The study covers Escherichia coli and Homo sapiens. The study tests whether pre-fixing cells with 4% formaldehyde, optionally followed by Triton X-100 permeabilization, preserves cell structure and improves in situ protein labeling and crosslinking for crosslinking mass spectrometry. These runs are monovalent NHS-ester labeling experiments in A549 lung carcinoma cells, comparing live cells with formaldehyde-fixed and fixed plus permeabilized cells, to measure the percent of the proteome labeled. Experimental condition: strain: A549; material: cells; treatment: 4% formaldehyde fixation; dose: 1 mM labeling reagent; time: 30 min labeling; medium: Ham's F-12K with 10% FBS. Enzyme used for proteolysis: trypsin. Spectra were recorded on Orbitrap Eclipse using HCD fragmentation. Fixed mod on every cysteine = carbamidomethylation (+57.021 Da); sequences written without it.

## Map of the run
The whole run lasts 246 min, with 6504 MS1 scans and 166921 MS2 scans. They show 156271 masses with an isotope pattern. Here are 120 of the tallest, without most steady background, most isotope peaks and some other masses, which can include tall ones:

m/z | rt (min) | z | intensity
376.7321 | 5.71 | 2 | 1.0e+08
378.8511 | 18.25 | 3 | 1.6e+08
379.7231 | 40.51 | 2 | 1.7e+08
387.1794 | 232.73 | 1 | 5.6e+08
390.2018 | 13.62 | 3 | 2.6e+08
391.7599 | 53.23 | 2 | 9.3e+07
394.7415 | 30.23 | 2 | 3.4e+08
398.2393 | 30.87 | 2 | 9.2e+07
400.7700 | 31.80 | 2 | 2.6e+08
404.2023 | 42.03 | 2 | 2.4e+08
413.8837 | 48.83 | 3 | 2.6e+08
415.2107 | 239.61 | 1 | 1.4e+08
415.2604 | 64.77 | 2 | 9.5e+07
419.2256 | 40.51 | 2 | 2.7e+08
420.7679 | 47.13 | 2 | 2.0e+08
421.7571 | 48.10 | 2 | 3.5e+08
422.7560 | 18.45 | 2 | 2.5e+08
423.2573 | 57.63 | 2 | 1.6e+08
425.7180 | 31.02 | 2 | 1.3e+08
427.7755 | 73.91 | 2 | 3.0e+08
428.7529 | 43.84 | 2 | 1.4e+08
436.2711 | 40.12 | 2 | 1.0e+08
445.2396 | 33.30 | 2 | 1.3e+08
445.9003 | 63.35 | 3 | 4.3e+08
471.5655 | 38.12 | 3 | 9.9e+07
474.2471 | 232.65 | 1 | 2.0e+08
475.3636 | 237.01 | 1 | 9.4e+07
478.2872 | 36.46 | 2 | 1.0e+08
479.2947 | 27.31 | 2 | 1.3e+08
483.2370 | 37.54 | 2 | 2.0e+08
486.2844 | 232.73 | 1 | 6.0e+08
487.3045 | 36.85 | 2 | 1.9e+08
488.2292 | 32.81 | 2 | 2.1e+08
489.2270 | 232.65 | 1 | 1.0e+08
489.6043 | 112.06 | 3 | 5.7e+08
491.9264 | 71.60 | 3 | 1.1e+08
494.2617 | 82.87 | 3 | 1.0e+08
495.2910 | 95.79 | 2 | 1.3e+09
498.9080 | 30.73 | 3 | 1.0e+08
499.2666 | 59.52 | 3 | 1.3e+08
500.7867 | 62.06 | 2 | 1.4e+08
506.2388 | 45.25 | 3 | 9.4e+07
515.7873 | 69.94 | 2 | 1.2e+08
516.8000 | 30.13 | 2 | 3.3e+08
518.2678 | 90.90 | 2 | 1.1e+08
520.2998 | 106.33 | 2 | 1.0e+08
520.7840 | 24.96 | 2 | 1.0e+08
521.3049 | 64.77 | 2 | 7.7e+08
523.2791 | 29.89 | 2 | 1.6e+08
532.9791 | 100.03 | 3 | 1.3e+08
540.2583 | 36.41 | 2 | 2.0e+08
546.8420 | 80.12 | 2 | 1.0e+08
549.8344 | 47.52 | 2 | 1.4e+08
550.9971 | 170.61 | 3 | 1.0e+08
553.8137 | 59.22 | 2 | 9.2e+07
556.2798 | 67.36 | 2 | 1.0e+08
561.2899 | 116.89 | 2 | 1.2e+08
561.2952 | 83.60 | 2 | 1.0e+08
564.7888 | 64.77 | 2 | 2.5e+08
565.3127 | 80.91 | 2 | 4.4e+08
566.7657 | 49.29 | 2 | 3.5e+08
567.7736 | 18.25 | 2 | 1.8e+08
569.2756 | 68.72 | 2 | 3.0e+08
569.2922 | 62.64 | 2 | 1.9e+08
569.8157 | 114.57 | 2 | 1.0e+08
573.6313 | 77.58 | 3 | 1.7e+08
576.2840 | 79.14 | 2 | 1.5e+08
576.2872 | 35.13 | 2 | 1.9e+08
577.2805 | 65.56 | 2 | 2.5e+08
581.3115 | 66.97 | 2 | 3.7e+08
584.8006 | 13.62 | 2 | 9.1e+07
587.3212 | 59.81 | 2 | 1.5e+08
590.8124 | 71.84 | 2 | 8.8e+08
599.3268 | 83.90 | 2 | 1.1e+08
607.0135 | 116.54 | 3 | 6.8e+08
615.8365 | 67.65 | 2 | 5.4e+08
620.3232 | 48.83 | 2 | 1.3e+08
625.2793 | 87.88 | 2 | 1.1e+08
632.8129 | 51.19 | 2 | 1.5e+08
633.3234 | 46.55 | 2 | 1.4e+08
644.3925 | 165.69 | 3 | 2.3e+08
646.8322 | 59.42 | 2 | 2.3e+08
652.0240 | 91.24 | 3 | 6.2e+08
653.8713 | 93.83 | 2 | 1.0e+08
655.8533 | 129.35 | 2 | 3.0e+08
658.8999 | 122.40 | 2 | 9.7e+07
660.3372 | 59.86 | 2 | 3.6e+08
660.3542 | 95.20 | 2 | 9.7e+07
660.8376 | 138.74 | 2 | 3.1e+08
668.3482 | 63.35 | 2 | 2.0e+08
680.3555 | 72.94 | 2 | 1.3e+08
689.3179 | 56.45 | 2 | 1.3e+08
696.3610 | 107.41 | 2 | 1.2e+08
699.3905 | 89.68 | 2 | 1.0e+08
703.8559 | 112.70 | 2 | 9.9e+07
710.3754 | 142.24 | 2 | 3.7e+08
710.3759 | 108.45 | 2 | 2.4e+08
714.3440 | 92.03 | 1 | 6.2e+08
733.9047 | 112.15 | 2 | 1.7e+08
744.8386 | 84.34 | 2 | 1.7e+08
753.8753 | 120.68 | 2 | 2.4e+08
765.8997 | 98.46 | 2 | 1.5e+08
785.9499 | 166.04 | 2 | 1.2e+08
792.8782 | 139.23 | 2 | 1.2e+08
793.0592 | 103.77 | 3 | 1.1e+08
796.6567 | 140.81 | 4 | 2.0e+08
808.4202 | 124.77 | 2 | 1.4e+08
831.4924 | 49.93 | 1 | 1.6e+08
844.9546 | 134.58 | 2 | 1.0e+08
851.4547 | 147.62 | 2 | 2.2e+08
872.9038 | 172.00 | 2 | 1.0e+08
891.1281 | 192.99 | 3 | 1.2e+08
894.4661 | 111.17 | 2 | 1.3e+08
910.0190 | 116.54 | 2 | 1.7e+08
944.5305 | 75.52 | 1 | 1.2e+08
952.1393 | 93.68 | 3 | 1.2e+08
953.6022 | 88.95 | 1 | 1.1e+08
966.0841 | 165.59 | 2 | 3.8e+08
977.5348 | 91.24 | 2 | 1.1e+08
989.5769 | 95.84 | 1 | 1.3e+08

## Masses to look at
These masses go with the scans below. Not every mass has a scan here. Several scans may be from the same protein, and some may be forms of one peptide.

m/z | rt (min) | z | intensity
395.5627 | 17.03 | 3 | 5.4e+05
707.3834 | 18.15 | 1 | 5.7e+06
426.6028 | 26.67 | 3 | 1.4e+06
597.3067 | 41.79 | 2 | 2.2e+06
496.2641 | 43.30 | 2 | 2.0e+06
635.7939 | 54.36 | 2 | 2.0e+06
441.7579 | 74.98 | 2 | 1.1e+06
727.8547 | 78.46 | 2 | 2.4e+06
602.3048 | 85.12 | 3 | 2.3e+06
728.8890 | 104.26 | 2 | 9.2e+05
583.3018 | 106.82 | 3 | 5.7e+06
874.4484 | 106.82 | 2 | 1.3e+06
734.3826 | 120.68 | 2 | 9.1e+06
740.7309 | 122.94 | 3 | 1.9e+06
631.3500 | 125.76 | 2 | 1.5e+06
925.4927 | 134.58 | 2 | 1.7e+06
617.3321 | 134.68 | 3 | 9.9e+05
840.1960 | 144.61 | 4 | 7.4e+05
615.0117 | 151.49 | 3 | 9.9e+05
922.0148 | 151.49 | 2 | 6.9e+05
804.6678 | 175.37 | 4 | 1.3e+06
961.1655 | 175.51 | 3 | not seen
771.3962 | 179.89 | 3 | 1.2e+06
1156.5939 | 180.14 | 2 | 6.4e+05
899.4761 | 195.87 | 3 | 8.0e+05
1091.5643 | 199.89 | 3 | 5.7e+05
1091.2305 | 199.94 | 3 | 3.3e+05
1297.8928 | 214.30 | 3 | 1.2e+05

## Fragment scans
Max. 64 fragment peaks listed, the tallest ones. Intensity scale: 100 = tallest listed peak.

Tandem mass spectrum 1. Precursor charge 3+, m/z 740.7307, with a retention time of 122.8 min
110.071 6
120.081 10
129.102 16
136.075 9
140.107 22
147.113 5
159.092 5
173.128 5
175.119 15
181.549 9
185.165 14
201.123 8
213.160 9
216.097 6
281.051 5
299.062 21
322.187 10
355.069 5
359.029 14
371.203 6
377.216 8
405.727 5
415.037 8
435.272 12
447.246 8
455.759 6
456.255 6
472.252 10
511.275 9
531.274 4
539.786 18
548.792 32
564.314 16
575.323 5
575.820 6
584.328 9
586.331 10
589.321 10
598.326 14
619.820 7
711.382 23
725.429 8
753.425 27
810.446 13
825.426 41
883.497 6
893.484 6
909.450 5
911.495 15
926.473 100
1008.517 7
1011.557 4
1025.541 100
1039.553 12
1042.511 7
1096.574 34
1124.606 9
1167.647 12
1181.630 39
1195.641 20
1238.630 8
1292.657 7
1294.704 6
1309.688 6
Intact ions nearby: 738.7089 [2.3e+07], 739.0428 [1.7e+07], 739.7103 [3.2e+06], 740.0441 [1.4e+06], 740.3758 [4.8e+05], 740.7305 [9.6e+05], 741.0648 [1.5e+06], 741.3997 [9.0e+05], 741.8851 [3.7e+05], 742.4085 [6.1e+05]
Labelled peaks:
y8 1025.541
y7 926.473
y6 825.426
y10 1181.630
b10 1096.574
b10 2+ 548.792
b6 753.425
y5 711.382
b11 1195.641
b10-H2O 2+ 539.786
y4 564.314
b8 911.495
y1 175.119
b11 2+ 598.326
b7 810.446
a11 1167.647
y3 435.272
b9 1039.553
imm(F) 120.081
b11-H2O 2+ 589.321
y2 322.187
b4 472.252
b9-H2O 2+ 511.275
y9 1124.606
VT internal 201.123
b8-H2O 2+ 447.246
b6 2+ 377.216
a6 725.429
y11-NH3 1292.657
y8-NH3 1008.517
b12 1294.704
TN internal 216.097
b8-H2O 893.484
b8 2+ 456.255
b3 371.203
a8 883.497
y11 1309.688
y7-NH3 909.450
VT-CO internal 173.128
b7 2+ 405.727
a9 1011.557
Peptide: VDRTPK(prop)GTQGVVTNFEIFR (highly likely, 90%)
Protein: Eukaryotic translation initiation factor 3 subunit B (EIF3B, P55884)

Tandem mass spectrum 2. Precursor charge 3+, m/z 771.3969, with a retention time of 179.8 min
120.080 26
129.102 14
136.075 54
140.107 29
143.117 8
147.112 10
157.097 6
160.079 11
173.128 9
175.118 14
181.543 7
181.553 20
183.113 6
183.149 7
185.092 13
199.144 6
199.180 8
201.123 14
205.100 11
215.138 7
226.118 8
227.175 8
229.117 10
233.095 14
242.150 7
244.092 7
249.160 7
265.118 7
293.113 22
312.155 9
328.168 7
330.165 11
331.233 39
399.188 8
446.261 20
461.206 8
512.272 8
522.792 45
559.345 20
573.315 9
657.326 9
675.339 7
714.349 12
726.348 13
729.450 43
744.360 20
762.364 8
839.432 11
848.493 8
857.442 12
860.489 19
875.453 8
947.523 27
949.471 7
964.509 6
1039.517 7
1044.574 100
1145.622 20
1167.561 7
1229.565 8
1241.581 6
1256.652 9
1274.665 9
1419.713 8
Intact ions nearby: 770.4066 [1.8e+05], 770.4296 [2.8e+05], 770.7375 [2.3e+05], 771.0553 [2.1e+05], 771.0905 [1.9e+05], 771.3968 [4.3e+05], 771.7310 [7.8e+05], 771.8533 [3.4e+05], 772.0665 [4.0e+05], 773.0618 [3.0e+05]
Labelled peaks:
y9 1044.574
imm(Y) 136.075
y9 2+ 522.792
y6 729.450
y2 331.233
y8 947.523
YE internal 293.113
y10 1145.622
y4 559.345
b7-H2O 744.360
y3 446.261
y7 860.489
y1-H2O 129.102
LS internal 201.123
b2 233.095
PS internal 185.092
b8-H2O 857.442
a2 205.100
TLD internal 330.165
y1 147.112
LD internal 229.117
LS-CO internal 173.128
b6-H2O 657.326
y11 1274.665
y10 2+ 573.315
TLD-H2O internal 312.155
y11-H2O 1256.652
LL internal 227.175
b8 875.453
y12-H2O 1419.713
b7 762.364
b4 461.206
LL-CO internal 199.180
b3-H2O 328.168
b10 1167.561
TL internal 215.138
b6 675.339
YE-CO internal 265.118
LS-H2O internal 183.113
PS-CO internal 157.097
Peptide: MTLDTLSIYETPSMGLLDK(prop)K (highly likely, 90%)
Protein: Eukaryotic translation initiation factor 3 subunit B (EIF3B, P55884)

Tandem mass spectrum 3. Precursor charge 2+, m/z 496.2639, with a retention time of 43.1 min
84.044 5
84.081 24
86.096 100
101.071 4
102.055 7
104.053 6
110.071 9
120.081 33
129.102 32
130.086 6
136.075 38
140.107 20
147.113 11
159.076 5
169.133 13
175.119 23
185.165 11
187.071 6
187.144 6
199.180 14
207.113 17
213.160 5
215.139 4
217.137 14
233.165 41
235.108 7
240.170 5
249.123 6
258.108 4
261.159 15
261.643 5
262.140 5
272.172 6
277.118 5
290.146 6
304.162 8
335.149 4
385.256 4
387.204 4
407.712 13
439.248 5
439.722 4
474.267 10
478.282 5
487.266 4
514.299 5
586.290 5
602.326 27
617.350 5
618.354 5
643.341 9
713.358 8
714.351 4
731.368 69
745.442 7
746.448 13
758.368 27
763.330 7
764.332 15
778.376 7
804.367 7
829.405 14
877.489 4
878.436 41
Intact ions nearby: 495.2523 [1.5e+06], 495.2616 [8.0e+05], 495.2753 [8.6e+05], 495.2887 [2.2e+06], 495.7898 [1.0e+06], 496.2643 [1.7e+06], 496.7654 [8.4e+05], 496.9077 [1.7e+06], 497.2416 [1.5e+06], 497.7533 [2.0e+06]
Labelled peaks:
imm(L/I) 86.096
y5 731.368
a2 233.165
y6 878.436
imm(F) 120.081
y4 602.326
y1 175.119
b2 261.159
y3 474.267
y5-H2O 713.358
imm(E) 102.055
y2 290.146
FE-CO internal 249.123
FE internal 277.118
imm(E-H2O) 84.044
y6 2+ 439.722
EQ internal 258.108
imm(Q) 101.071
Peptide: IFEQK(prop)DR (highly likely, 90%)
Protein: Eukaryotic translation initiation factor 3 subunit B (EIF3B, P55884)

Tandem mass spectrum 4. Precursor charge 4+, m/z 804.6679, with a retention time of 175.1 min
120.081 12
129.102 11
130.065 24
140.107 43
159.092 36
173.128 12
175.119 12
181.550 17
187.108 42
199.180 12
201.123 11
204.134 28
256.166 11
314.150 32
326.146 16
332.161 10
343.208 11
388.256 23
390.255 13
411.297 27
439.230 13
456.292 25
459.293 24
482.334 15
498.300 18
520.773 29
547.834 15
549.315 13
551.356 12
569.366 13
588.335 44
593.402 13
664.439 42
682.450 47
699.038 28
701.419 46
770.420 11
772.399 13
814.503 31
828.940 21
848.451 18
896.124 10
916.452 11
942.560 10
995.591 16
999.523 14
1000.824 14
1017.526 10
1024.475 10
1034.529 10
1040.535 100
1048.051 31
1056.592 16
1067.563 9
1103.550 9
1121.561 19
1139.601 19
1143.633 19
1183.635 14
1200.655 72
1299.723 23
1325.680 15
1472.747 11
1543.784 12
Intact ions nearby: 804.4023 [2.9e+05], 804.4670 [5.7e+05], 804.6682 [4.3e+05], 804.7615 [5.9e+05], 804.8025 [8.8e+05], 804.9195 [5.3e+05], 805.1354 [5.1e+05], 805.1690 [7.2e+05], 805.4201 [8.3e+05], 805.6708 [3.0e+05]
Labelled peaks:
y9 1040.535
imm(W) 159.092
y19 2+ 1048.051
y9 2+ 520.773
y19 3+ 699.038
y4 456.292
y14 2+ 828.940
y10 1139.601
b10 1121.561
b8 848.451
PGGN internal 326.146
y11 1325.680
y18 2+ 999.523
PGGNI internal 439.230
y13 2+ 772.399
imm(F) 120.081
a2 173.128
y13 1543.784
y1 175.119
b2 201.123
y12 1472.747
y3 343.208
b9 1034.529
b10-H2O 1103.550
Peptide: ISGIKDFSWSPGGNIIAFWVPEDKDIPAR (almost certain, 99%)
Protein: Eukaryotic translation initiation factor 3 subunit B (EIF3B, P55884)

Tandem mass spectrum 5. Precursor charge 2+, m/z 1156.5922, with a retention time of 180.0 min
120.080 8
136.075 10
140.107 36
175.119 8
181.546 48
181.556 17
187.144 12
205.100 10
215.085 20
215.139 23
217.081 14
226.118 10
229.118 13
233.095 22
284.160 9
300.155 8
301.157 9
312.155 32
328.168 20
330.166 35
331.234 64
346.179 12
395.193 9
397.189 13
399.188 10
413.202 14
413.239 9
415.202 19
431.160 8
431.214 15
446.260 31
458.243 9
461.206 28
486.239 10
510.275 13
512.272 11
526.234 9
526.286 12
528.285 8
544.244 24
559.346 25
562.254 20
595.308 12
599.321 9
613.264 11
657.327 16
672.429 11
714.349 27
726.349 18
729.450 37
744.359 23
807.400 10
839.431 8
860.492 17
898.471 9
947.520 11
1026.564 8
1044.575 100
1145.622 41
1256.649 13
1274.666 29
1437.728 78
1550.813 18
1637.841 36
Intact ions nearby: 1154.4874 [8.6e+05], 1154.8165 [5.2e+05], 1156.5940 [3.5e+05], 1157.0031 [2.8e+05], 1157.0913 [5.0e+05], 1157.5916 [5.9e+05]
The same neutral mass as scan 2, at another charge and at about the same time. Recurring here: scan 2's y3, y4, y6, y7, y8, y9, y10 and y11.
Labelled peaks:
y9 1044.575
y12 1437.728
y2 331.234
y10 1145.622
y6 729.450
y14 1637.841
TLD internal 330.166
TLD-H2O internal 312.155
y3 446.260
y11 1274.666
b4 461.206
y4 559.346
b5-H2O 544.244
TL internal 215.139
b7-H2O 744.359
b2 233.095
b3-H2O 328.168
b5 562.254
b2-H2O 215.085
y13 1550.813
y7 860.492
b6-H2O 657.327
TLDT internal 431.214
DT internal 217.081
LD internal 229.118
y11-H2O 1256.649
b3 346.179
TL-CO internal 187.144
y5 672.429
y8 947.520
PSMGL internal 486.239
imm(Y) 136.075
a2 205.100
PSMGLL internal 599.321
LDK(prop) internal 413.239
DK(prop) internal 300.155
y9-H2O 1026.564
Peptide: MTLDTLSIYETPSMGLLDK(prop)K (highly likely, 90%)
Protein: Eukaryotic translation initiation factor 3 subunit B (EIF3B, P55884)

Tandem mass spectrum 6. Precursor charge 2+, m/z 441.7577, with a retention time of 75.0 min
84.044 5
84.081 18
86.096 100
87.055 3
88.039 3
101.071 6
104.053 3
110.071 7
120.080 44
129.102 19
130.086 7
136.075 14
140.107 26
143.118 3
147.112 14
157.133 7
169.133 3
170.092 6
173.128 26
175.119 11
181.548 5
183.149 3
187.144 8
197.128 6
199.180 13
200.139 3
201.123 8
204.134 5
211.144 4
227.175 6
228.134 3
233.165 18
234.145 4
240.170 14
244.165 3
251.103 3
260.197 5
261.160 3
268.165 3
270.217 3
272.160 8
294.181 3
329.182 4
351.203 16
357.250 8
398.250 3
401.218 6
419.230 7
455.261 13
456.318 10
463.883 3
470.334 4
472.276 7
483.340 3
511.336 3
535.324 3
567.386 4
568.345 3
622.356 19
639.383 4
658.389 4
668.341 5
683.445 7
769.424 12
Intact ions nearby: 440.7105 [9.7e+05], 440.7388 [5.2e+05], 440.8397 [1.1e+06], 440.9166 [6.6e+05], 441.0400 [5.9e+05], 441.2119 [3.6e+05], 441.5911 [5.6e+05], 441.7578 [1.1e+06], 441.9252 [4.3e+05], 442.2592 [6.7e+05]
Labelled peaks:
imm(L/I) 86.096
imm(F) 120.080
y1-H2O 129.102
y5 622.356
a2 233.165
imm(K-NH3) 84.081
y3 351.203
y1 147.112
y6 769.424
SK(prop) internal 272.160
FSK(prop) internal 419.230
y1-NH3 130.086
FSK(prop)-H2O internal 401.218
y2 204.134
b2 261.160
y4 535.324
SK(prop)-CO internal 244.165
y4 2+ 268.165
Peptide: IFSK(prop)FGK (highly likely, 90%)
Protein: Eukaryotic translation initiation factor 3 subunit B (EIF3B, P55884)

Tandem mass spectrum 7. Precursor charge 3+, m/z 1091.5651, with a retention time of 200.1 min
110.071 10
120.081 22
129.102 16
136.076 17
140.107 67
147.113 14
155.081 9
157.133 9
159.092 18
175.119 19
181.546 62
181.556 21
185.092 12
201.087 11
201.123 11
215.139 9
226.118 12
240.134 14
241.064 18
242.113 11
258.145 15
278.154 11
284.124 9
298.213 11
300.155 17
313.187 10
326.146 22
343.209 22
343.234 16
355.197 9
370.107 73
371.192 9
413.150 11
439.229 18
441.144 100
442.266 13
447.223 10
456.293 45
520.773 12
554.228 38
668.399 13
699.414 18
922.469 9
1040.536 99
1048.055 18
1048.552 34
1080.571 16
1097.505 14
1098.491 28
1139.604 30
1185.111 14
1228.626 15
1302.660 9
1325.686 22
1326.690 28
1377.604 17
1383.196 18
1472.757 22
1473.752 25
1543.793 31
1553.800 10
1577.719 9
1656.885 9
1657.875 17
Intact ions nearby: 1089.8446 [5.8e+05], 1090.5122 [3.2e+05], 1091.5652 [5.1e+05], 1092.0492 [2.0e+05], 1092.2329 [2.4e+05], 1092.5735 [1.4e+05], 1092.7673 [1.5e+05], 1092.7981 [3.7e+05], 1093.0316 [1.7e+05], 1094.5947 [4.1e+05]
Labelled peaks:
y9 1040.536
y4 456.293
y19 2+ 13C 1048.552
y13 1543.793
y10 1139.604
y11 13C 1326.690
y12 13C 1473.752
imm(F) 120.081
PGGN internal 326.146
y3 343.209
y12 1472.757
y11 1325.686
y1 175.119
y19 2+ 1048.055
imm(W) 159.092
y6 699.414
PGGNI internal 439.229
y14 13C 1657.875
b3 258.145
b3-H2O 240.134
SGIK(prop) internal 442.266
y9 2+ 520.773
b2 201.123
IIA internal 298.213
SPG internal 242.113
K(prop)DF internal 447.223
y14 1656.885
Peptide: ISGIK(prop)DFSWSPGGNIIAFWVPEDKDIPAR via the M+1 peak (less likely, 35%) or other (more likely than not, 65%)
Protein: Eukaryotic translation initiation factor 3 subunit B (EIF3B, P55884), if the peptide is right

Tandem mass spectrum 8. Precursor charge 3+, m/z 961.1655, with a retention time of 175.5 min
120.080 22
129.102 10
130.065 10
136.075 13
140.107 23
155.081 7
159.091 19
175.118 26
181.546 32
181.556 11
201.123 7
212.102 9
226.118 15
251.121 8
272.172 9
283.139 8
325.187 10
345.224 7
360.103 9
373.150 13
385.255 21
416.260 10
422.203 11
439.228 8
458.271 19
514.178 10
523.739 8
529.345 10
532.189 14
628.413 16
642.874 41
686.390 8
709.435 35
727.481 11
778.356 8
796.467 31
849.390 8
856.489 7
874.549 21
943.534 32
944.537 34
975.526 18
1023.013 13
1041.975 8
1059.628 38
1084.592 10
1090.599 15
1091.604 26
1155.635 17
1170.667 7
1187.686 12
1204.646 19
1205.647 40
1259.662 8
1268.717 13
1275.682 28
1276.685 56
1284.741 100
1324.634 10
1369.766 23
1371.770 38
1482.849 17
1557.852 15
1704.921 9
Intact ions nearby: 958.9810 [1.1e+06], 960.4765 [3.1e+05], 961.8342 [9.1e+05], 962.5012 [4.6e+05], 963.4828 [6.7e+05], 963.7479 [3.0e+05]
Labelled peaks:
y12 1284.741
y12 2+ 642.874
y13 1371.770
y10 1059.628
y1 175.118
imm(F) 120.080
y8 874.549
imm(W) 159.091
y6 628.413
y14 1557.852
y11 1187.686
y7 727.481
b11 1324.634
y5 529.345
y4 416.260
y15 1704.921
y13 2+ 686.390
b6 778.356
b7 849.390
a2 251.121
PQG internal 283.139
b9-H2O 2+ 523.739
y3 345.224
y11-NH3 1170.667
Peptide: MFDKQQANTIFWSPQGQFVVLAGLR (almost certain, 99%)
Protein: Eukaryotic translation initiation factor 3 subunit B (EIF3B, P55884)

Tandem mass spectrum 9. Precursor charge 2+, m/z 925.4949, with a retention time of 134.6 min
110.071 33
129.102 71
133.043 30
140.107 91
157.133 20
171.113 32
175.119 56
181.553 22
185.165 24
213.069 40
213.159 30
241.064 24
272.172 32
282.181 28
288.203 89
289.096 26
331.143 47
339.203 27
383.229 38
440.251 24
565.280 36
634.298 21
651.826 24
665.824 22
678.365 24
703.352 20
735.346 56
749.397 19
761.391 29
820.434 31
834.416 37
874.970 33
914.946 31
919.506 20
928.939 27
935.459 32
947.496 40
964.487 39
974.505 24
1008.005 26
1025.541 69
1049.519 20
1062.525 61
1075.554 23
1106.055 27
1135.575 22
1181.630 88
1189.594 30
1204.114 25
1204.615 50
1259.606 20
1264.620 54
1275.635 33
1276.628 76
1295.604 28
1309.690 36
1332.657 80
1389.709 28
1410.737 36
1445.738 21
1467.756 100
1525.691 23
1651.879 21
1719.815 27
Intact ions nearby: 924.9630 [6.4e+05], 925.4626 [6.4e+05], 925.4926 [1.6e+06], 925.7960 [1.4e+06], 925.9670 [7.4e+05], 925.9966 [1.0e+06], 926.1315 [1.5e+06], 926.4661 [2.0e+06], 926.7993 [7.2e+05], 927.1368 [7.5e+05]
Against scan 1, this peptide measures about 370.20 Da lighter. The peaks in common include scan 1's y1, y8, y10 and y11. Moved by the same mass: scan 1's b6 to 383.229 (b3 here), b7 to 440.251 (b4 here).
Labelled peaks:
y13 1467.756
y10 1181.630
y8 1025.541
y1 175.119
b3 383.229
y12 1410.737
y11 1309.690
y15 2+ 874.970
a2 171.113
PK(prop)G internal 339.203
b4 440.251
y14 1651.879
Peptide: TPK(prop)GTQGVVTNFEIFR (highly likely, 90%)
Protein: Eukaryotic translation initiation factor 3 subunit B (EIF3B, P55884)

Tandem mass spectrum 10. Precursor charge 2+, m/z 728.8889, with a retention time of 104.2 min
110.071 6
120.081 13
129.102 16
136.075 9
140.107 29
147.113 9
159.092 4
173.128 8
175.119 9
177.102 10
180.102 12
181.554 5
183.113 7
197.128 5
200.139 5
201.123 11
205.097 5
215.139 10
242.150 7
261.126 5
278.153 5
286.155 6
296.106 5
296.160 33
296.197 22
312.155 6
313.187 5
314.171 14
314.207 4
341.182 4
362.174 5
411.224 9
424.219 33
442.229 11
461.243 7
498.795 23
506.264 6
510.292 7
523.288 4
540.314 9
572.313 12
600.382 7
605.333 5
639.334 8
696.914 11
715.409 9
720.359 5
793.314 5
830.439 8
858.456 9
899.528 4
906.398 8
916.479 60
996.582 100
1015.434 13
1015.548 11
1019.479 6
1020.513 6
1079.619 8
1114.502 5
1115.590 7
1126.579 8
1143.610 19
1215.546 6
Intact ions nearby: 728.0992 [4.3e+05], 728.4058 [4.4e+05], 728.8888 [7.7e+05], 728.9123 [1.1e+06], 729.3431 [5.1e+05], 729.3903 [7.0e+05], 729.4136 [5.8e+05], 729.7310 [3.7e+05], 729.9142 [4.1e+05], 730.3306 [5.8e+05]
Labelled peaks:
y8 916.479
b3-H2O 424.219
b2-H2O 296.160
VPV internal 296.197
y10 1143.610
y1-H2O 129.102
b2 314.171
y9 1015.548
b3 442.229
VPVD internal 411.224
y1 147.113
PVDVVE internal 639.334
y10-NH3 1126.579
PVDVV internal 510.292
PVD internal 312.155
y4 506.264
y2 278.153
y2-NH3 261.126
y5 605.333
y6 720.359
b4-H2O 523.288
Peptide: EK(prop)QVPVDVVEMK (highly likely, 90%)
Protein: Eukaryotic translation initiation factor 3 subunit B (EIF3B, P55884)

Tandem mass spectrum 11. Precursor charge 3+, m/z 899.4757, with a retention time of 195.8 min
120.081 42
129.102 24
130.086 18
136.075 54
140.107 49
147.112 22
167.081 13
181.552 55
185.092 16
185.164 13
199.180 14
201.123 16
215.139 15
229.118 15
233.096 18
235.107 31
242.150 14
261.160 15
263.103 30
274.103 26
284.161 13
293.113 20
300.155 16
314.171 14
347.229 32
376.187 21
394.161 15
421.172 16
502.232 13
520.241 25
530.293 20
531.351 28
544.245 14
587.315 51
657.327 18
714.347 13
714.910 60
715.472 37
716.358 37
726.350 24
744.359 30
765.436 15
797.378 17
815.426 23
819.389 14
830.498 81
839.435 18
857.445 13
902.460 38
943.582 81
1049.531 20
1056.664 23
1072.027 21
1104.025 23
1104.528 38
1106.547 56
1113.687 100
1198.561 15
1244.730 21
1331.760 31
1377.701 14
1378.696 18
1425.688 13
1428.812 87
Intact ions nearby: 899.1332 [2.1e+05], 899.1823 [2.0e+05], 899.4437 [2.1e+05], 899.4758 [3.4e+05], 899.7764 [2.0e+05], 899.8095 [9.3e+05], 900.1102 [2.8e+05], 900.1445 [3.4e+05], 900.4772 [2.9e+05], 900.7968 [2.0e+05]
Relative to scan 5, this peptide measures about 384.24 Da heavier. The peaks in common include scan 5's b2. Shifted by that mass: that scan's y2 to 715.472 (y5 here), y3 to 830.498 (y6 here), y4 to 943.582 (y7 here), y5 to 1056.664 (y8 here), y6 to 1113.687 (y9 here).
Labelled peaks:
y9 1113.687
y12 1428.812
y6 830.498
y7 943.582
y12 2+ 714.910
imm(Y) 136.075
y5 715.472
y3 347.229
y11 1331.760
b7-H2O 744.359
y4 531.351
y1-H2O 129.102
y8 1056.664
y1 147.112
y10 1244.730
YE internal 293.113
b6-H2O 657.327
b2 233.096
y1-NH3 130.086
DK(prop) internal 300.155
LS internal 201.123
PS internal 185.092
LD internal 229.118
TL internal 215.139
YET internal 394.161
y13 2+ 765.436
b5-H2O 544.245
b8-H2O 857.445
PS-H2O internal 167.081
Peptide: MTLDTLSIYETPSMGLLDK(prop)K(prop)SLK (highly likely, 90%)
Protein: Eukaryotic translation initiation factor 3 subunit B (EIF3B, P55884)

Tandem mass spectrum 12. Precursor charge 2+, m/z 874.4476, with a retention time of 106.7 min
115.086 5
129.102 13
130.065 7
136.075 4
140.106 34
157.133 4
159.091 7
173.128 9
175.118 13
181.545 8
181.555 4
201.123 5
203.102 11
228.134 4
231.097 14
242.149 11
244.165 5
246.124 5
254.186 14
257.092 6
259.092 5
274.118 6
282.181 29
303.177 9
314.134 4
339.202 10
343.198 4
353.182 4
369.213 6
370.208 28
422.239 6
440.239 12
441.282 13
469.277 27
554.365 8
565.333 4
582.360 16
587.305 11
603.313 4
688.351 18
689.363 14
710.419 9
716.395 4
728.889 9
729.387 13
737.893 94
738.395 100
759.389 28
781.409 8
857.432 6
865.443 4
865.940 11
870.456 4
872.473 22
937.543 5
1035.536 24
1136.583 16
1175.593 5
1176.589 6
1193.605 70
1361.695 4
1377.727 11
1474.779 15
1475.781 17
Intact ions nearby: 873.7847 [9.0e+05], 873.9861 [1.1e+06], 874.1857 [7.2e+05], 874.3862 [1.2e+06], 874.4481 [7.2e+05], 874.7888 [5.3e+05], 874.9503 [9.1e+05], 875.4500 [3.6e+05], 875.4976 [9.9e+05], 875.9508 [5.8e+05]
Labelled peaks:
y12 2+ 13C 738.395
y12 2+ 737.893
y10 1193.605
PK(prop) internal 282.181
y6 759.389
y8 1035.536
y7 872.473
y5 688.351
y12 13C 1475.781
y9 1136.583
y12 1474.779
PK(prop)-CO internal 254.186
y11 2+ 689.363
y12-H2O 2+ 13C 729.387
y1 175.118
y3 440.239
y11 1377.727
y4 587.305
prec-NH3 2+ 865.940
K(prop)G internal 242.149
PK(prop)G internal 339.202
y12-H2O 2+ 728.889
y2 303.177
y13 2+ 781.409
imm(W) 159.091
y10-NH3 1176.589
SPK(prop) internal 369.213
b2 274.118
y10-H2O 1175.593
a2 246.124
PK(prop)GTYL internal 716.395
prec-H2O 2+ 865.443
PK(prop)GTY internal 603.313
imm(Y) 136.075
K(prop)GT internal 343.198
Peptide: WSPK(prop)GTYLATFHQR (highly likely, 90%)
Protein: Eukaryotic translation initiation factor 3 subunit B (EIF3B, P55884)

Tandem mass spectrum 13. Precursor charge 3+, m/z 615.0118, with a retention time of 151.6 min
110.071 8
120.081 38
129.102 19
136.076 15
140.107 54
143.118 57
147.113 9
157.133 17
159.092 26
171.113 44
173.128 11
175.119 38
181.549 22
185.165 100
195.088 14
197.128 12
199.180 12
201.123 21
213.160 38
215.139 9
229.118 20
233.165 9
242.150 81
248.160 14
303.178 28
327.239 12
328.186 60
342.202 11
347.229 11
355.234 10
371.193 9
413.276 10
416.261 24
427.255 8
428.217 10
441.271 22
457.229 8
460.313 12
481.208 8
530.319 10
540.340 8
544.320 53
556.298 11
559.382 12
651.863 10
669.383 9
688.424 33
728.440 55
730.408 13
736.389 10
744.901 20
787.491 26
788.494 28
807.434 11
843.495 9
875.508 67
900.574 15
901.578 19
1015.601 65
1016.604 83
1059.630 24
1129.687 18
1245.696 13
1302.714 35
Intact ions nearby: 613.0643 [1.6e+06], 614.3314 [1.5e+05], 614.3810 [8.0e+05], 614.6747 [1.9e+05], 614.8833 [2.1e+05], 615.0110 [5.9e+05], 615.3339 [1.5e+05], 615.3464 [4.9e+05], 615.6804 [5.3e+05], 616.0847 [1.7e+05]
Labelled peaks:
b3 242.150
y6 875.508
a2 143.118
y5 728.440
y4 544.320
b2 171.113
y1 175.119
imm(F) 120.081
y10 1302.714
y2 303.178
imm(W) 159.092
y3 416.261
y7 1059.630
y11 2+ 744.901
y9 1245.696
a4 327.239
b4 355.234
GGEK(prop) internal 428.217
y10 2+ 651.863
y7 2+ 530.319
y11-NH3 2+ 736.389
GEK(prop) internal 371.193
Peptide: GIALWGGEK(prop)FK(prop)QIQR (highly likely, 90%)
Protein: Eukaryotic translation initiation factor 3 subunit B (EIF3B, P55884)

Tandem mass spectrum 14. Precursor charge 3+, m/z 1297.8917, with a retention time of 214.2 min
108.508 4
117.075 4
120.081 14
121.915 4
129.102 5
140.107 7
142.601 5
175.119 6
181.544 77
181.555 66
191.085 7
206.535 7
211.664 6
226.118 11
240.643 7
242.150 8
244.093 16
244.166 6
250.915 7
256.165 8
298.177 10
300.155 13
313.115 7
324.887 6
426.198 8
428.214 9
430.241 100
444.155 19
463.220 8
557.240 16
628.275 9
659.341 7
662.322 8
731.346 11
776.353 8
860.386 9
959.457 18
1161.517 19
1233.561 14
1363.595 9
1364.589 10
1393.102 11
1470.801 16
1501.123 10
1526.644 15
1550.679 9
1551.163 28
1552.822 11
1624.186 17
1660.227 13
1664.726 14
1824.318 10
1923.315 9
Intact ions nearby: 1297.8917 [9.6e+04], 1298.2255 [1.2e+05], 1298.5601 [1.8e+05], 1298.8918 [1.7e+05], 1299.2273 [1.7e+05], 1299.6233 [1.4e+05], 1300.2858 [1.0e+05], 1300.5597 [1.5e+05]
Labelled peaks:
y4 430.241
b5-NH3 444.155
y10 1161.517
y8 959.457
y28 2+ 1624.186
b6-NH3 557.240
y13 1526.644
imm(F) 120.081
N(deam)IA internal 300.155
y6 731.346
y12 13C 1364.589
y26 2+ 1501.123
y7 860.386
y12 1363.595
b7-NH3 628.275
ALA internal 256.165
FVDT internal 463.220
GAL internal 242.150
a2 191.085
y1 175.119
Peptide: SMNGALAFVDTSDCTVMN(deam)IAEHYMASDVEWDPTGR (about even, 55%) or SMN(deam)GALAFVDTSDCTVMNIAEHYMASDVEWDPTGR (less likely, 15%) or other (less likely, 30%)
The doubt is over which residue is modified.
Protein: Eukaryotic translation initiation factor 3 subunit B (EIF3B, P55884), if the peptide is right

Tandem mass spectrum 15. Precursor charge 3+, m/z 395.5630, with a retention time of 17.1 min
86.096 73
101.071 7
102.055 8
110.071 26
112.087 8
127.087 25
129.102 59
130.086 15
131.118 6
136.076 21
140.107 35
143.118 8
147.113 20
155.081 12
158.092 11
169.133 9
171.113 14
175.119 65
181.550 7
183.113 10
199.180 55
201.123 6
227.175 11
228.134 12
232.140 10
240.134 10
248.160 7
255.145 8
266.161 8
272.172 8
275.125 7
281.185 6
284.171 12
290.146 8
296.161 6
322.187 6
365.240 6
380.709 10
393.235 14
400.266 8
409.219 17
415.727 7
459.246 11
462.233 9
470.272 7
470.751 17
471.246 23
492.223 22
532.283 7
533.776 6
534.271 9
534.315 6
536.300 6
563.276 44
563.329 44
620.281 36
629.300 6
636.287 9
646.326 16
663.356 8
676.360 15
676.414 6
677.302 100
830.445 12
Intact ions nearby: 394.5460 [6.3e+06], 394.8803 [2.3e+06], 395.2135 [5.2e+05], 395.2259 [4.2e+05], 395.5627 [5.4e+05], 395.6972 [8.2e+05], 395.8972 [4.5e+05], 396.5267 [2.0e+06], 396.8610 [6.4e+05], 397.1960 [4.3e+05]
Labelled peaks:
imm(L/I) 86.096
y1 175.119
a2 199.180
y7-NH3 2+ 471.246
y7-H2O 2+ 470.751
y5 646.326
y6 830.445
b2 227.175
y1-NH3 158.092
imm(R-NH3) 112.087
y2 290.146
imm(Q) 101.071
y4 532.283
y6 2+ 415.727
y5-NH3 629.300
y8 2+ 536.300
Peptide: LLQK(prop)NNKDR (highly likely, 90%)
Protein: Eukaryotic translation initiation factor 3 subunit B (EIF3B, P55884)

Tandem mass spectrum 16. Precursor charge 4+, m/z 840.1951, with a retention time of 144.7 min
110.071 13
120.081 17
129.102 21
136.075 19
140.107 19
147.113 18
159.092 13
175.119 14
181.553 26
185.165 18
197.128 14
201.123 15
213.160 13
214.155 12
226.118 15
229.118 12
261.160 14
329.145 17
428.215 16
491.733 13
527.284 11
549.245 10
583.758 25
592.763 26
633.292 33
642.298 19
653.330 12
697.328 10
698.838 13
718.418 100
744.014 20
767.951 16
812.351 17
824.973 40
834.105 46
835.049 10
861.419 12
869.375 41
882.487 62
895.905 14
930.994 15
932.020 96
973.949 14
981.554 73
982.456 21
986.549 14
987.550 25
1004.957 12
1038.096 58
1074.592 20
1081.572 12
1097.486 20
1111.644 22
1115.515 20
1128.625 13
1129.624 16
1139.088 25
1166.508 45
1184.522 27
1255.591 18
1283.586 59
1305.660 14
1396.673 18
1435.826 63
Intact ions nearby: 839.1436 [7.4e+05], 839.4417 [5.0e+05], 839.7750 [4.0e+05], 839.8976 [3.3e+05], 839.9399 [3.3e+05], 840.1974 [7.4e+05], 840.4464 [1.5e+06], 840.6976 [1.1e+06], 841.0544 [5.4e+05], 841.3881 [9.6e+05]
Labelled peaks:
y12 2+ 718.418
y16 2+ 932.020
y17 2+ 981.554
y12 1435.826
y15 2+ 882.487
b12 1283.586
y18 2+ 1038.096
b11-H2O 1166.508
b8 869.375
y14 2+ 824.973
b12-H2O 2+ 633.292
b11 1184.522
b11 2+ 592.763
b11-H2O 2+ 583.758
y9 1111.644
y1-H2O 129.102
b9 982.456
b10 1097.486
b12 2+ 642.298
a12 1255.591
y1 147.113
VI-CO internal 185.165
b13 1396.673
b7 812.351
QEA internal 329.145
y13 2+ 767.951
VVDN internal 428.215
PQ internal 226.118
ID-CO internal 201.123
VP internal 197.128
b13 2+ 698.838
VI internal 213.160
b9 2+ 491.733
ID internal 229.118
b10 2+ 549.245
b6 697.328
Peptide: DRPQEADGIDSVIVVDNVPQVGPDRLEK(prop)LK (highly likely, 85%) or other (less likely, 15%)
Protein: Eukaryotic translation initiation factor 3 subunit B (EIF3B, P55884)

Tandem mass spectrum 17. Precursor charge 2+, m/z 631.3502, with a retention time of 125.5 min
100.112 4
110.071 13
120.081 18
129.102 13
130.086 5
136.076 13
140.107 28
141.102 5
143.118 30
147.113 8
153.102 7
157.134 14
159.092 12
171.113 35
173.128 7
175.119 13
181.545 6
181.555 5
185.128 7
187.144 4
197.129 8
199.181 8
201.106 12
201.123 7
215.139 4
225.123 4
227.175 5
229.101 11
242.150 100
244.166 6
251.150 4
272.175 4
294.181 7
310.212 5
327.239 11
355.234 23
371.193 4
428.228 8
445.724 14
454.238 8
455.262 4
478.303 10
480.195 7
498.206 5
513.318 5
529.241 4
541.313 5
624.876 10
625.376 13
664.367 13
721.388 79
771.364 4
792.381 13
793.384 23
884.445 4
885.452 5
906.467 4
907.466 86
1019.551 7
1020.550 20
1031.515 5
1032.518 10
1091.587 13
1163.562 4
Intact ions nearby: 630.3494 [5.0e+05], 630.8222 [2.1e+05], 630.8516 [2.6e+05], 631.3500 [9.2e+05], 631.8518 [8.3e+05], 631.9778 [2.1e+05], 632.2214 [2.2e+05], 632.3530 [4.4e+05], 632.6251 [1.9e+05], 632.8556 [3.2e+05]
Relative to scan 13, this peptide measures about 581.33 Da lighter. The peaks in common include that scan's b2, b3 and b4. Moved by the same mass: that scan's y5 to 147.113 (y1 here), y6 to 294.181 (y2 here), y7 to 478.303 (y3 here), y9 to 664.367 (y5 here), y10 to 721.388 (y6 here).
Labelled peaks:
b3 242.150
y7 907.466
y6 721.388
b2 171.113
a2 143.118
b4 355.234
y8 1020.550
imm(F) 120.081
IA-CO internal 157.134
y7-NH3 2+ 445.724
y5 664.367
y9 1091.587
y1-H2O 129.102
imm(W) 159.092
a4 327.239
y3 478.303
y7 2+ 454.238
y1 147.113
ALWG internal 428.228
y2 294.181
b2-H2O 153.102
IA internal 185.128
y1-NH3 130.086
b5 541.313
a5 513.318
GEK(prop) internal 371.193
Peptide: GIALWGGEK(prop)FK (highly likely, 90%)
Protein: Eukaryotic translation initiation factor 3 subunit B (EIF3B, P55884)

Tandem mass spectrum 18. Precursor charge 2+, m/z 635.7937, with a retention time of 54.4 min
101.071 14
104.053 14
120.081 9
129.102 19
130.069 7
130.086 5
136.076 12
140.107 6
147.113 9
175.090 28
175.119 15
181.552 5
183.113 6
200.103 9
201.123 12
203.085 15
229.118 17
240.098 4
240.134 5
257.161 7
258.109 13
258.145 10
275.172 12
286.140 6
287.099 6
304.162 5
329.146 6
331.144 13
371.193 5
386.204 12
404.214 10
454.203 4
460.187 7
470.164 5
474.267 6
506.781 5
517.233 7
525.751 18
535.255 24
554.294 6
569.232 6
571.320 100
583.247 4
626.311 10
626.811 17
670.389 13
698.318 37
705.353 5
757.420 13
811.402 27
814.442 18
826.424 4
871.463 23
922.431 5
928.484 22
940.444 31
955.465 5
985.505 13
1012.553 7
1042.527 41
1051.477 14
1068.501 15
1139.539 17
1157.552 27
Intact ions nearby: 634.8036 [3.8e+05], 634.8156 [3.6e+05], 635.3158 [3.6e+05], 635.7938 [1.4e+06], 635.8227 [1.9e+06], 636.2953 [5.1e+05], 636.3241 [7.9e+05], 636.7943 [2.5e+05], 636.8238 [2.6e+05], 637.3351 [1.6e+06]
Labelled peaks:
y5 698.318
y7 940.444
a2 175.090
y6 811.402
y4 535.255
y1-H2O 129.102
y8-H2O 2+ 525.751
y9 1139.539
b2 203.085
y8 1068.501
y8-NH3 1051.477
imm(M) 104.053
imm(Q) 101.071
b3 331.144
y3-H2O 386.204
imm(Y) 136.076
y2 275.172
y2-NH3 258.145
y3 404.214
y1 147.113
b4 460.187
y2-H2O 257.161
AQE internal 329.146
QEL internal 371.193
y7-H2O 922.431
y1-NH3 130.086
Peptide: MAQELYMEQK (almost certain, 99%)
Protein: Eukaryotic translation initiation factor 3 subunit B (EIF3B, P55884)

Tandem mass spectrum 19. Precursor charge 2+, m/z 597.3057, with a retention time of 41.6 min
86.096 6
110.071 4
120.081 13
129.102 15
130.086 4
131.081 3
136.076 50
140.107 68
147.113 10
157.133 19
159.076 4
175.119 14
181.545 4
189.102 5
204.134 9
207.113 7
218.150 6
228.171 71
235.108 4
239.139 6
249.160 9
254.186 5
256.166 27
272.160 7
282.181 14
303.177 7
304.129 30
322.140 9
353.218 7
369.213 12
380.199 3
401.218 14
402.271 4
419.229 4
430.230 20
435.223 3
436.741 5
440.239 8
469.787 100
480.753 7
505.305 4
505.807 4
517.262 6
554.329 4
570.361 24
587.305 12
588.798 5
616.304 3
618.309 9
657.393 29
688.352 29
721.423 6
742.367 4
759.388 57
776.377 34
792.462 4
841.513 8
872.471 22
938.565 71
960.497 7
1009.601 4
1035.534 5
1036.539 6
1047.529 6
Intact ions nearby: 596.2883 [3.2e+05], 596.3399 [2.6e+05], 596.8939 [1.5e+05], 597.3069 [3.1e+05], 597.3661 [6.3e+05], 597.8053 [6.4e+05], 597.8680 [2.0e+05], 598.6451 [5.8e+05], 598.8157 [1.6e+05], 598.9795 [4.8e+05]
Against scan 12, the neutral mass is about 554.28 Da lighter. Recurring here: scan 12's y1, y2, y3, y4, y5, y6, y7 and y8.
Labelled peaks:
y6 759.388
imm(Y) 136.076
b3-H2O 304.129
y5 688.352
y7 872.471
y1 175.119
imm(F) 120.081
y4 587.305
b3 322.140
y3 440.239
y2 303.177
imm(L/I) 86.096
y8 13C 1036.539
y8 1035.534
prec-NH3 2+ 588.798
y7 2+ 436.741
b2 159.076
imm(H) 110.071
y6-NH3 742.367
y6 2+ 380.199
a2 131.081
b4 435.223
Peptide: GTYLATFHQR (almost certain, 99%)
Protein: Eukaryotic translation initiation factor 3 subunit B (EIF3B, P55884)

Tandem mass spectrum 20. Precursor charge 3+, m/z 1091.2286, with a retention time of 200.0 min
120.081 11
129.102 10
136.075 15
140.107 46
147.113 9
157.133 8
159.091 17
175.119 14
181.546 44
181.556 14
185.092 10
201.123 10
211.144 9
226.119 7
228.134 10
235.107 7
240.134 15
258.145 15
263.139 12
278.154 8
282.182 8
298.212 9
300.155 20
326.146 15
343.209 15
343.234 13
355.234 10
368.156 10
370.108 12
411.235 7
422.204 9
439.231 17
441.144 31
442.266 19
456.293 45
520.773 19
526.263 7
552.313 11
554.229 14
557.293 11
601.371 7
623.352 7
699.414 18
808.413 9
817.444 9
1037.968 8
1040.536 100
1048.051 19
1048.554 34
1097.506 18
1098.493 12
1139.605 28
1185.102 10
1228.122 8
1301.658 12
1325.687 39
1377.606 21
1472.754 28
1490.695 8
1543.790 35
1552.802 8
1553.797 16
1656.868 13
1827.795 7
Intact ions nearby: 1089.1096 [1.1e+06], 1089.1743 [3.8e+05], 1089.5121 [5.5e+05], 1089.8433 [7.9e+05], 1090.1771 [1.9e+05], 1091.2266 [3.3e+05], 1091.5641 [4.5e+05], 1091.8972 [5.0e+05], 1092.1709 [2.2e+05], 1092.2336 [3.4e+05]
Compared with scan 4, the neutral mass is about 56.02 Da heavier. Recurring here: that scan's y4, y9, y9 2+, y10, y11, y12, y13 and y19 2+.
Labelled peaks:
y9 1040.536
y4 456.293
y11 1325.687
y13 1543.790
y19 2+ 13C 1048.554
y10 1139.605
y12 1472.754
K(prop)D internal 300.155
y19 2+ 1048.051
y9 2+ 520.773
SGIK(prop) internal 442.266
y6 699.414
imm(W) 159.091
PGGNI internal 439.231
b3 258.145
PGGN internal 326.146
b3-H2O 240.134
y3 343.209
y1 175.119
y14 1656.868
y23 2+ 1301.658
imm(F) 120.081
PGGNII internal 552.313
GIK(prop) internal 355.234
NI internal 228.134
SP internal 185.092
b2 201.123
b15 2+ 808.413
IP internal 211.144
b7 817.444
IK(prop) internal 298.212
y22 2+ 1228.122
IPA internal 282.182
FS internal 235.107
Peptide: ISGIK(prop)DFSWSPGGNIIAFWVPEDKDIPAR (highly likely, 90%)
Protein: Eukaryotic translation initiation factor 3 subunit B (EIF3B, P55884)

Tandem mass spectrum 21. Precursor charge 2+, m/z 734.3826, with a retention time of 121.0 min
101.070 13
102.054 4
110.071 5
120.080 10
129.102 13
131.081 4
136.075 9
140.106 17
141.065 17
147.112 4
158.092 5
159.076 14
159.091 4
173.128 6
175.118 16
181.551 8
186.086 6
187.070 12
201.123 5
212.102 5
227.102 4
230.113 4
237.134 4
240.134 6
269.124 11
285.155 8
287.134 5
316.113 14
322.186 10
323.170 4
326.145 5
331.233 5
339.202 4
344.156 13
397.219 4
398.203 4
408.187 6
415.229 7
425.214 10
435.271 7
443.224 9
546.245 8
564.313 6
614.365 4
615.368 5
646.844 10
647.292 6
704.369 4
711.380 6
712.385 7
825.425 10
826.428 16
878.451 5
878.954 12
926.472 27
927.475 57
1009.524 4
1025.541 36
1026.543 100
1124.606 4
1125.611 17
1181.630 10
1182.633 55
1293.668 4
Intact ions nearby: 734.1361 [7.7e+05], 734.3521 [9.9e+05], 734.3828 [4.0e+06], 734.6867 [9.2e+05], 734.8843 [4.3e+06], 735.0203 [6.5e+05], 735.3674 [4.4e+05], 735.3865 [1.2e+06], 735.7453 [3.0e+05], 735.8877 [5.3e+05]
Compared with scan 9, this peptide measures about 382.22 Da lighter. Recurring here: that scan's y1, y8 and y10.
Labelled peaks:
y8 1025.541
y7 926.472
b2-H2O 141.065
y1 175.118
b2 159.076
b4 344.156
imm(Q) 101.070
b3-H2O 269.124
imm(F) 120.080
b5-H2O 425.214
y10 1181.630
y6 825.425
y2 322.186
b5 443.224
QGV internal 285.155
a5 415.229
y3 435.271
y5 711.380
y4 564.313
b4-H2O 326.145
y1-NH3 158.092
b3 287.134
a2 131.081
y9 1124.606
imm(E) 102.054
Peptide: GTQGVVTNFEIFR (almost certain, 99%)
Protein: Eukaryotic translation initiation factor 3 subunit B (EIF3B, P55884)

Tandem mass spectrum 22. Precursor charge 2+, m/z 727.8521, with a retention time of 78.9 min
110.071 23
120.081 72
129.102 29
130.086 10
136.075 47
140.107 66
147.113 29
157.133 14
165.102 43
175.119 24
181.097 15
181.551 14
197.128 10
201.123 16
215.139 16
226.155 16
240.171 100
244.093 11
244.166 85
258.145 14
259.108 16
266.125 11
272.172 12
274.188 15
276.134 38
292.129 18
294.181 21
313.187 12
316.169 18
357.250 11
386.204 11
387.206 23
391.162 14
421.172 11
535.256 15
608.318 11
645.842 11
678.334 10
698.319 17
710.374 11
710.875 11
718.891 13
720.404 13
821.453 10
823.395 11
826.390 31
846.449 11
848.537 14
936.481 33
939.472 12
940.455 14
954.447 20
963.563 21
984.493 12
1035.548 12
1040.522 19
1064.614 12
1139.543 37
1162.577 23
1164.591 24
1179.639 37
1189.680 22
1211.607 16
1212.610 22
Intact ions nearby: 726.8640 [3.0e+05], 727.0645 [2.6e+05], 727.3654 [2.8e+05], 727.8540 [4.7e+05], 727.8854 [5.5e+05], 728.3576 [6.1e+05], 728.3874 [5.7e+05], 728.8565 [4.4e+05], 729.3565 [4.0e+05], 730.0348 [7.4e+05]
Compared with scan 18, the neutral mass is about 184.12 Da heavier. Recurring here: scan 18's y1, y4, y5 and y9. Shifted by that mass: scan 18's b2 to 387.206 (b3 here).
Labelled peaks:
imm(Y) 136.075
y9 1139.543
y1-H2O 129.102
y1 147.113
b3 387.206
b2 316.169
y5 698.319
y4 535.256
a1 157.133
y2-NH3 258.145
y3-H2O 386.204
y1-NH3 130.086
Peptide: K(prop)MAQELYMEQK (highly likely, 90%)
Protein: Eukaryotic translation initiation factor 3 subunit B (EIF3B, P55884)

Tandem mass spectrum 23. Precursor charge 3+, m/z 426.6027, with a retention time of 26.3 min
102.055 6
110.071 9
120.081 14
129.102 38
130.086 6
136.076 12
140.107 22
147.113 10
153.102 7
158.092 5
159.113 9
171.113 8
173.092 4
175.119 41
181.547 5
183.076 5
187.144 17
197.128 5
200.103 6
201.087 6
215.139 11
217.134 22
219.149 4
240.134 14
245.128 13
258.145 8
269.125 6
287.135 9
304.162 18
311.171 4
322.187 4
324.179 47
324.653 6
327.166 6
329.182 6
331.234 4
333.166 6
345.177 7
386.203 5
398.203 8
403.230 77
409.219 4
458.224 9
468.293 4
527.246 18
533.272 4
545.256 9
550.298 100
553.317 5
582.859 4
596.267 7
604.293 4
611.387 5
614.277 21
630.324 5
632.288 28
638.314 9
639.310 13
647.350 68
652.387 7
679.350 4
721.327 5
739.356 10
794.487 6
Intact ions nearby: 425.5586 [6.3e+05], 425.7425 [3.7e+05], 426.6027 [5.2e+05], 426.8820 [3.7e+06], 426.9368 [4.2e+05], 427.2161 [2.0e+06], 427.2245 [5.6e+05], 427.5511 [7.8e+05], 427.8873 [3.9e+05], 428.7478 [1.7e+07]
Labelled peaks: no ion series assigned
Peptide: no peptide assigned

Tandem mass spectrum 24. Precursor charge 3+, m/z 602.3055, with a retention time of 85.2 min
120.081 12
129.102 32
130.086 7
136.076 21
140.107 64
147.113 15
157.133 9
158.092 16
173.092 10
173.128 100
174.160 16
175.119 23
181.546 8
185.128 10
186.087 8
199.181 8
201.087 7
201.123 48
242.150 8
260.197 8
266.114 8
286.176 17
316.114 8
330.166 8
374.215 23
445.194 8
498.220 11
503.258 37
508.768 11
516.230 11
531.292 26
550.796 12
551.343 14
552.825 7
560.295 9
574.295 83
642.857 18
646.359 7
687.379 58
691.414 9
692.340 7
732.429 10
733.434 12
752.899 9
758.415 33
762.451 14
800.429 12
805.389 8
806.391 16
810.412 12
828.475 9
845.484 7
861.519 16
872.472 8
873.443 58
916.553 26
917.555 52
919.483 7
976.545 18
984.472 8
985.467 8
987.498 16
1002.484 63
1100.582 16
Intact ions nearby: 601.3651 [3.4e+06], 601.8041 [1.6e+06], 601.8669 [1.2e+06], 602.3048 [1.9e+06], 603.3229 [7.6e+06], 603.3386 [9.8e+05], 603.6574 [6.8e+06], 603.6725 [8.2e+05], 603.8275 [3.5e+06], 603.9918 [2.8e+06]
Labelled peaks:
y1 175.119
imm(Y) 136.076
y9 2+ 642.857
y7 987.498
a2 158.092
y8 1100.582
imm(F) 120.081
y12 2+ 810.412
y8 2+ 550.796
y11 2+ 752.899
y4 560.295
y6 872.472
b2 186.087
Peptide: NADGYK(prop)LDK(prop)QHTFR (about even, 40%) or other (about even, 60%)
Protein: Eukaryotic translation initiation factor 3 subunit B (EIF3B, P55884), if the peptide is right

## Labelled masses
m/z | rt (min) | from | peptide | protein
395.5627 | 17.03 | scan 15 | LLQK(prop)NNKDR | EIF3B
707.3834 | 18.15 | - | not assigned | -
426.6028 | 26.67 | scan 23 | not assigned | -
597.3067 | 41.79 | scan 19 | GTYLATFHQR | EIF3B
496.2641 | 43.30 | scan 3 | IFEQK(prop)DR | EIF3B
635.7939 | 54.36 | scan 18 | MAQELYMEQK | EIF3B
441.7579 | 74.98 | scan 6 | IFSK(prop)FGK | EIF3B
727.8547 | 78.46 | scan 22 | K(prop)MAQELYMEQK | EIF3B
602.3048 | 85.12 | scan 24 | NADGYK(prop)LDK(prop)QHTFR (only a guess) | EIF3B, if the peptide is right
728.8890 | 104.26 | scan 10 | EK(prop)QVPVDVVEMK | EIF3B
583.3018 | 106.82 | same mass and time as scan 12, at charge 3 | WSPK(prop)GTYLATFHQR | EIF3B
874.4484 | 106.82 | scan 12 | WSPK(prop)GTYLATFHQR | EIF3B
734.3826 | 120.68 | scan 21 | GTQGVVTNFEIFR | EIF3B
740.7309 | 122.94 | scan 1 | VDRTPK(prop)GTQGVVTNFEIFR | EIF3B
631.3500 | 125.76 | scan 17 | GIALWGGEK(prop)FK | EIF3B
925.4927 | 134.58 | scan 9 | TPK(prop)GTQGVVTNFEIFR | EIF3B
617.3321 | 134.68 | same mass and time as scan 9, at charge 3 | TPK(prop)GTQGVVTNFEIFR | EIF3B
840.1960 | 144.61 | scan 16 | DRPQEADGIDSVIVVDNVPQVGPDRLEK(prop)LK | EIF3B
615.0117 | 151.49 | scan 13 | GIALWGGEK(prop)FK(prop)QIQR | EIF3B
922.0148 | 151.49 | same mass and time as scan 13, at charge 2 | GIALWGGEK(prop)FK(prop)QIQR | EIF3B
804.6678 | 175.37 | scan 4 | ISGIKDFSWSPGGNIIAFWVPEDKDIPAR | EIF3B
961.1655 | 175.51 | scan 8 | MFDKQQANTIFWSPQGQFVVLAGLR | EIF3B
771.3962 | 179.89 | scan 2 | MTLDTLSIYETPSMGLLDK(prop)K | EIF3B
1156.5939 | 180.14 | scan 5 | MTLDTLSIYETPSMGLLDK(prop)K | EIF3B
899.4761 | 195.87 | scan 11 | MTLDTLSIYETPSMGLLDK(prop)K(prop)SLK | EIF3B
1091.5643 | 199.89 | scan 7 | ISGIK(prop)DFSWSPGGNIIAFWVPEDKDIPAR via the M+1 peak (only a guess) | EIF3B, if the peptide is right
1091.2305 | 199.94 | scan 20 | ISGIK(prop)DFSWSPGGNIIAFWVPEDKDIPAR | EIF3B
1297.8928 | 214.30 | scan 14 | SMNGALAFVDTSDCTVMN(deam)IAEHYMASDVEWDPTGR (uncertain) | EIF3B, if the peptide is right

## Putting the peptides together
- Scans 1, 2, 3, 4, 5, 6, 8, 9, 10, 11, 12, 13, 15, 16, 17, 18, 19, 20, 21 and 22: 18 peptides of Eukaryotic translation initiation factor 3 subunit B (EIF3B, P55884). These scans cover residues 175-204, 210-216, 342-370, 441-492, 530-548, 551-562, 605-629, 690-698, 730-736 and 762-772 of its 814 residues. Scans 7, 14 and 24 may belong here too.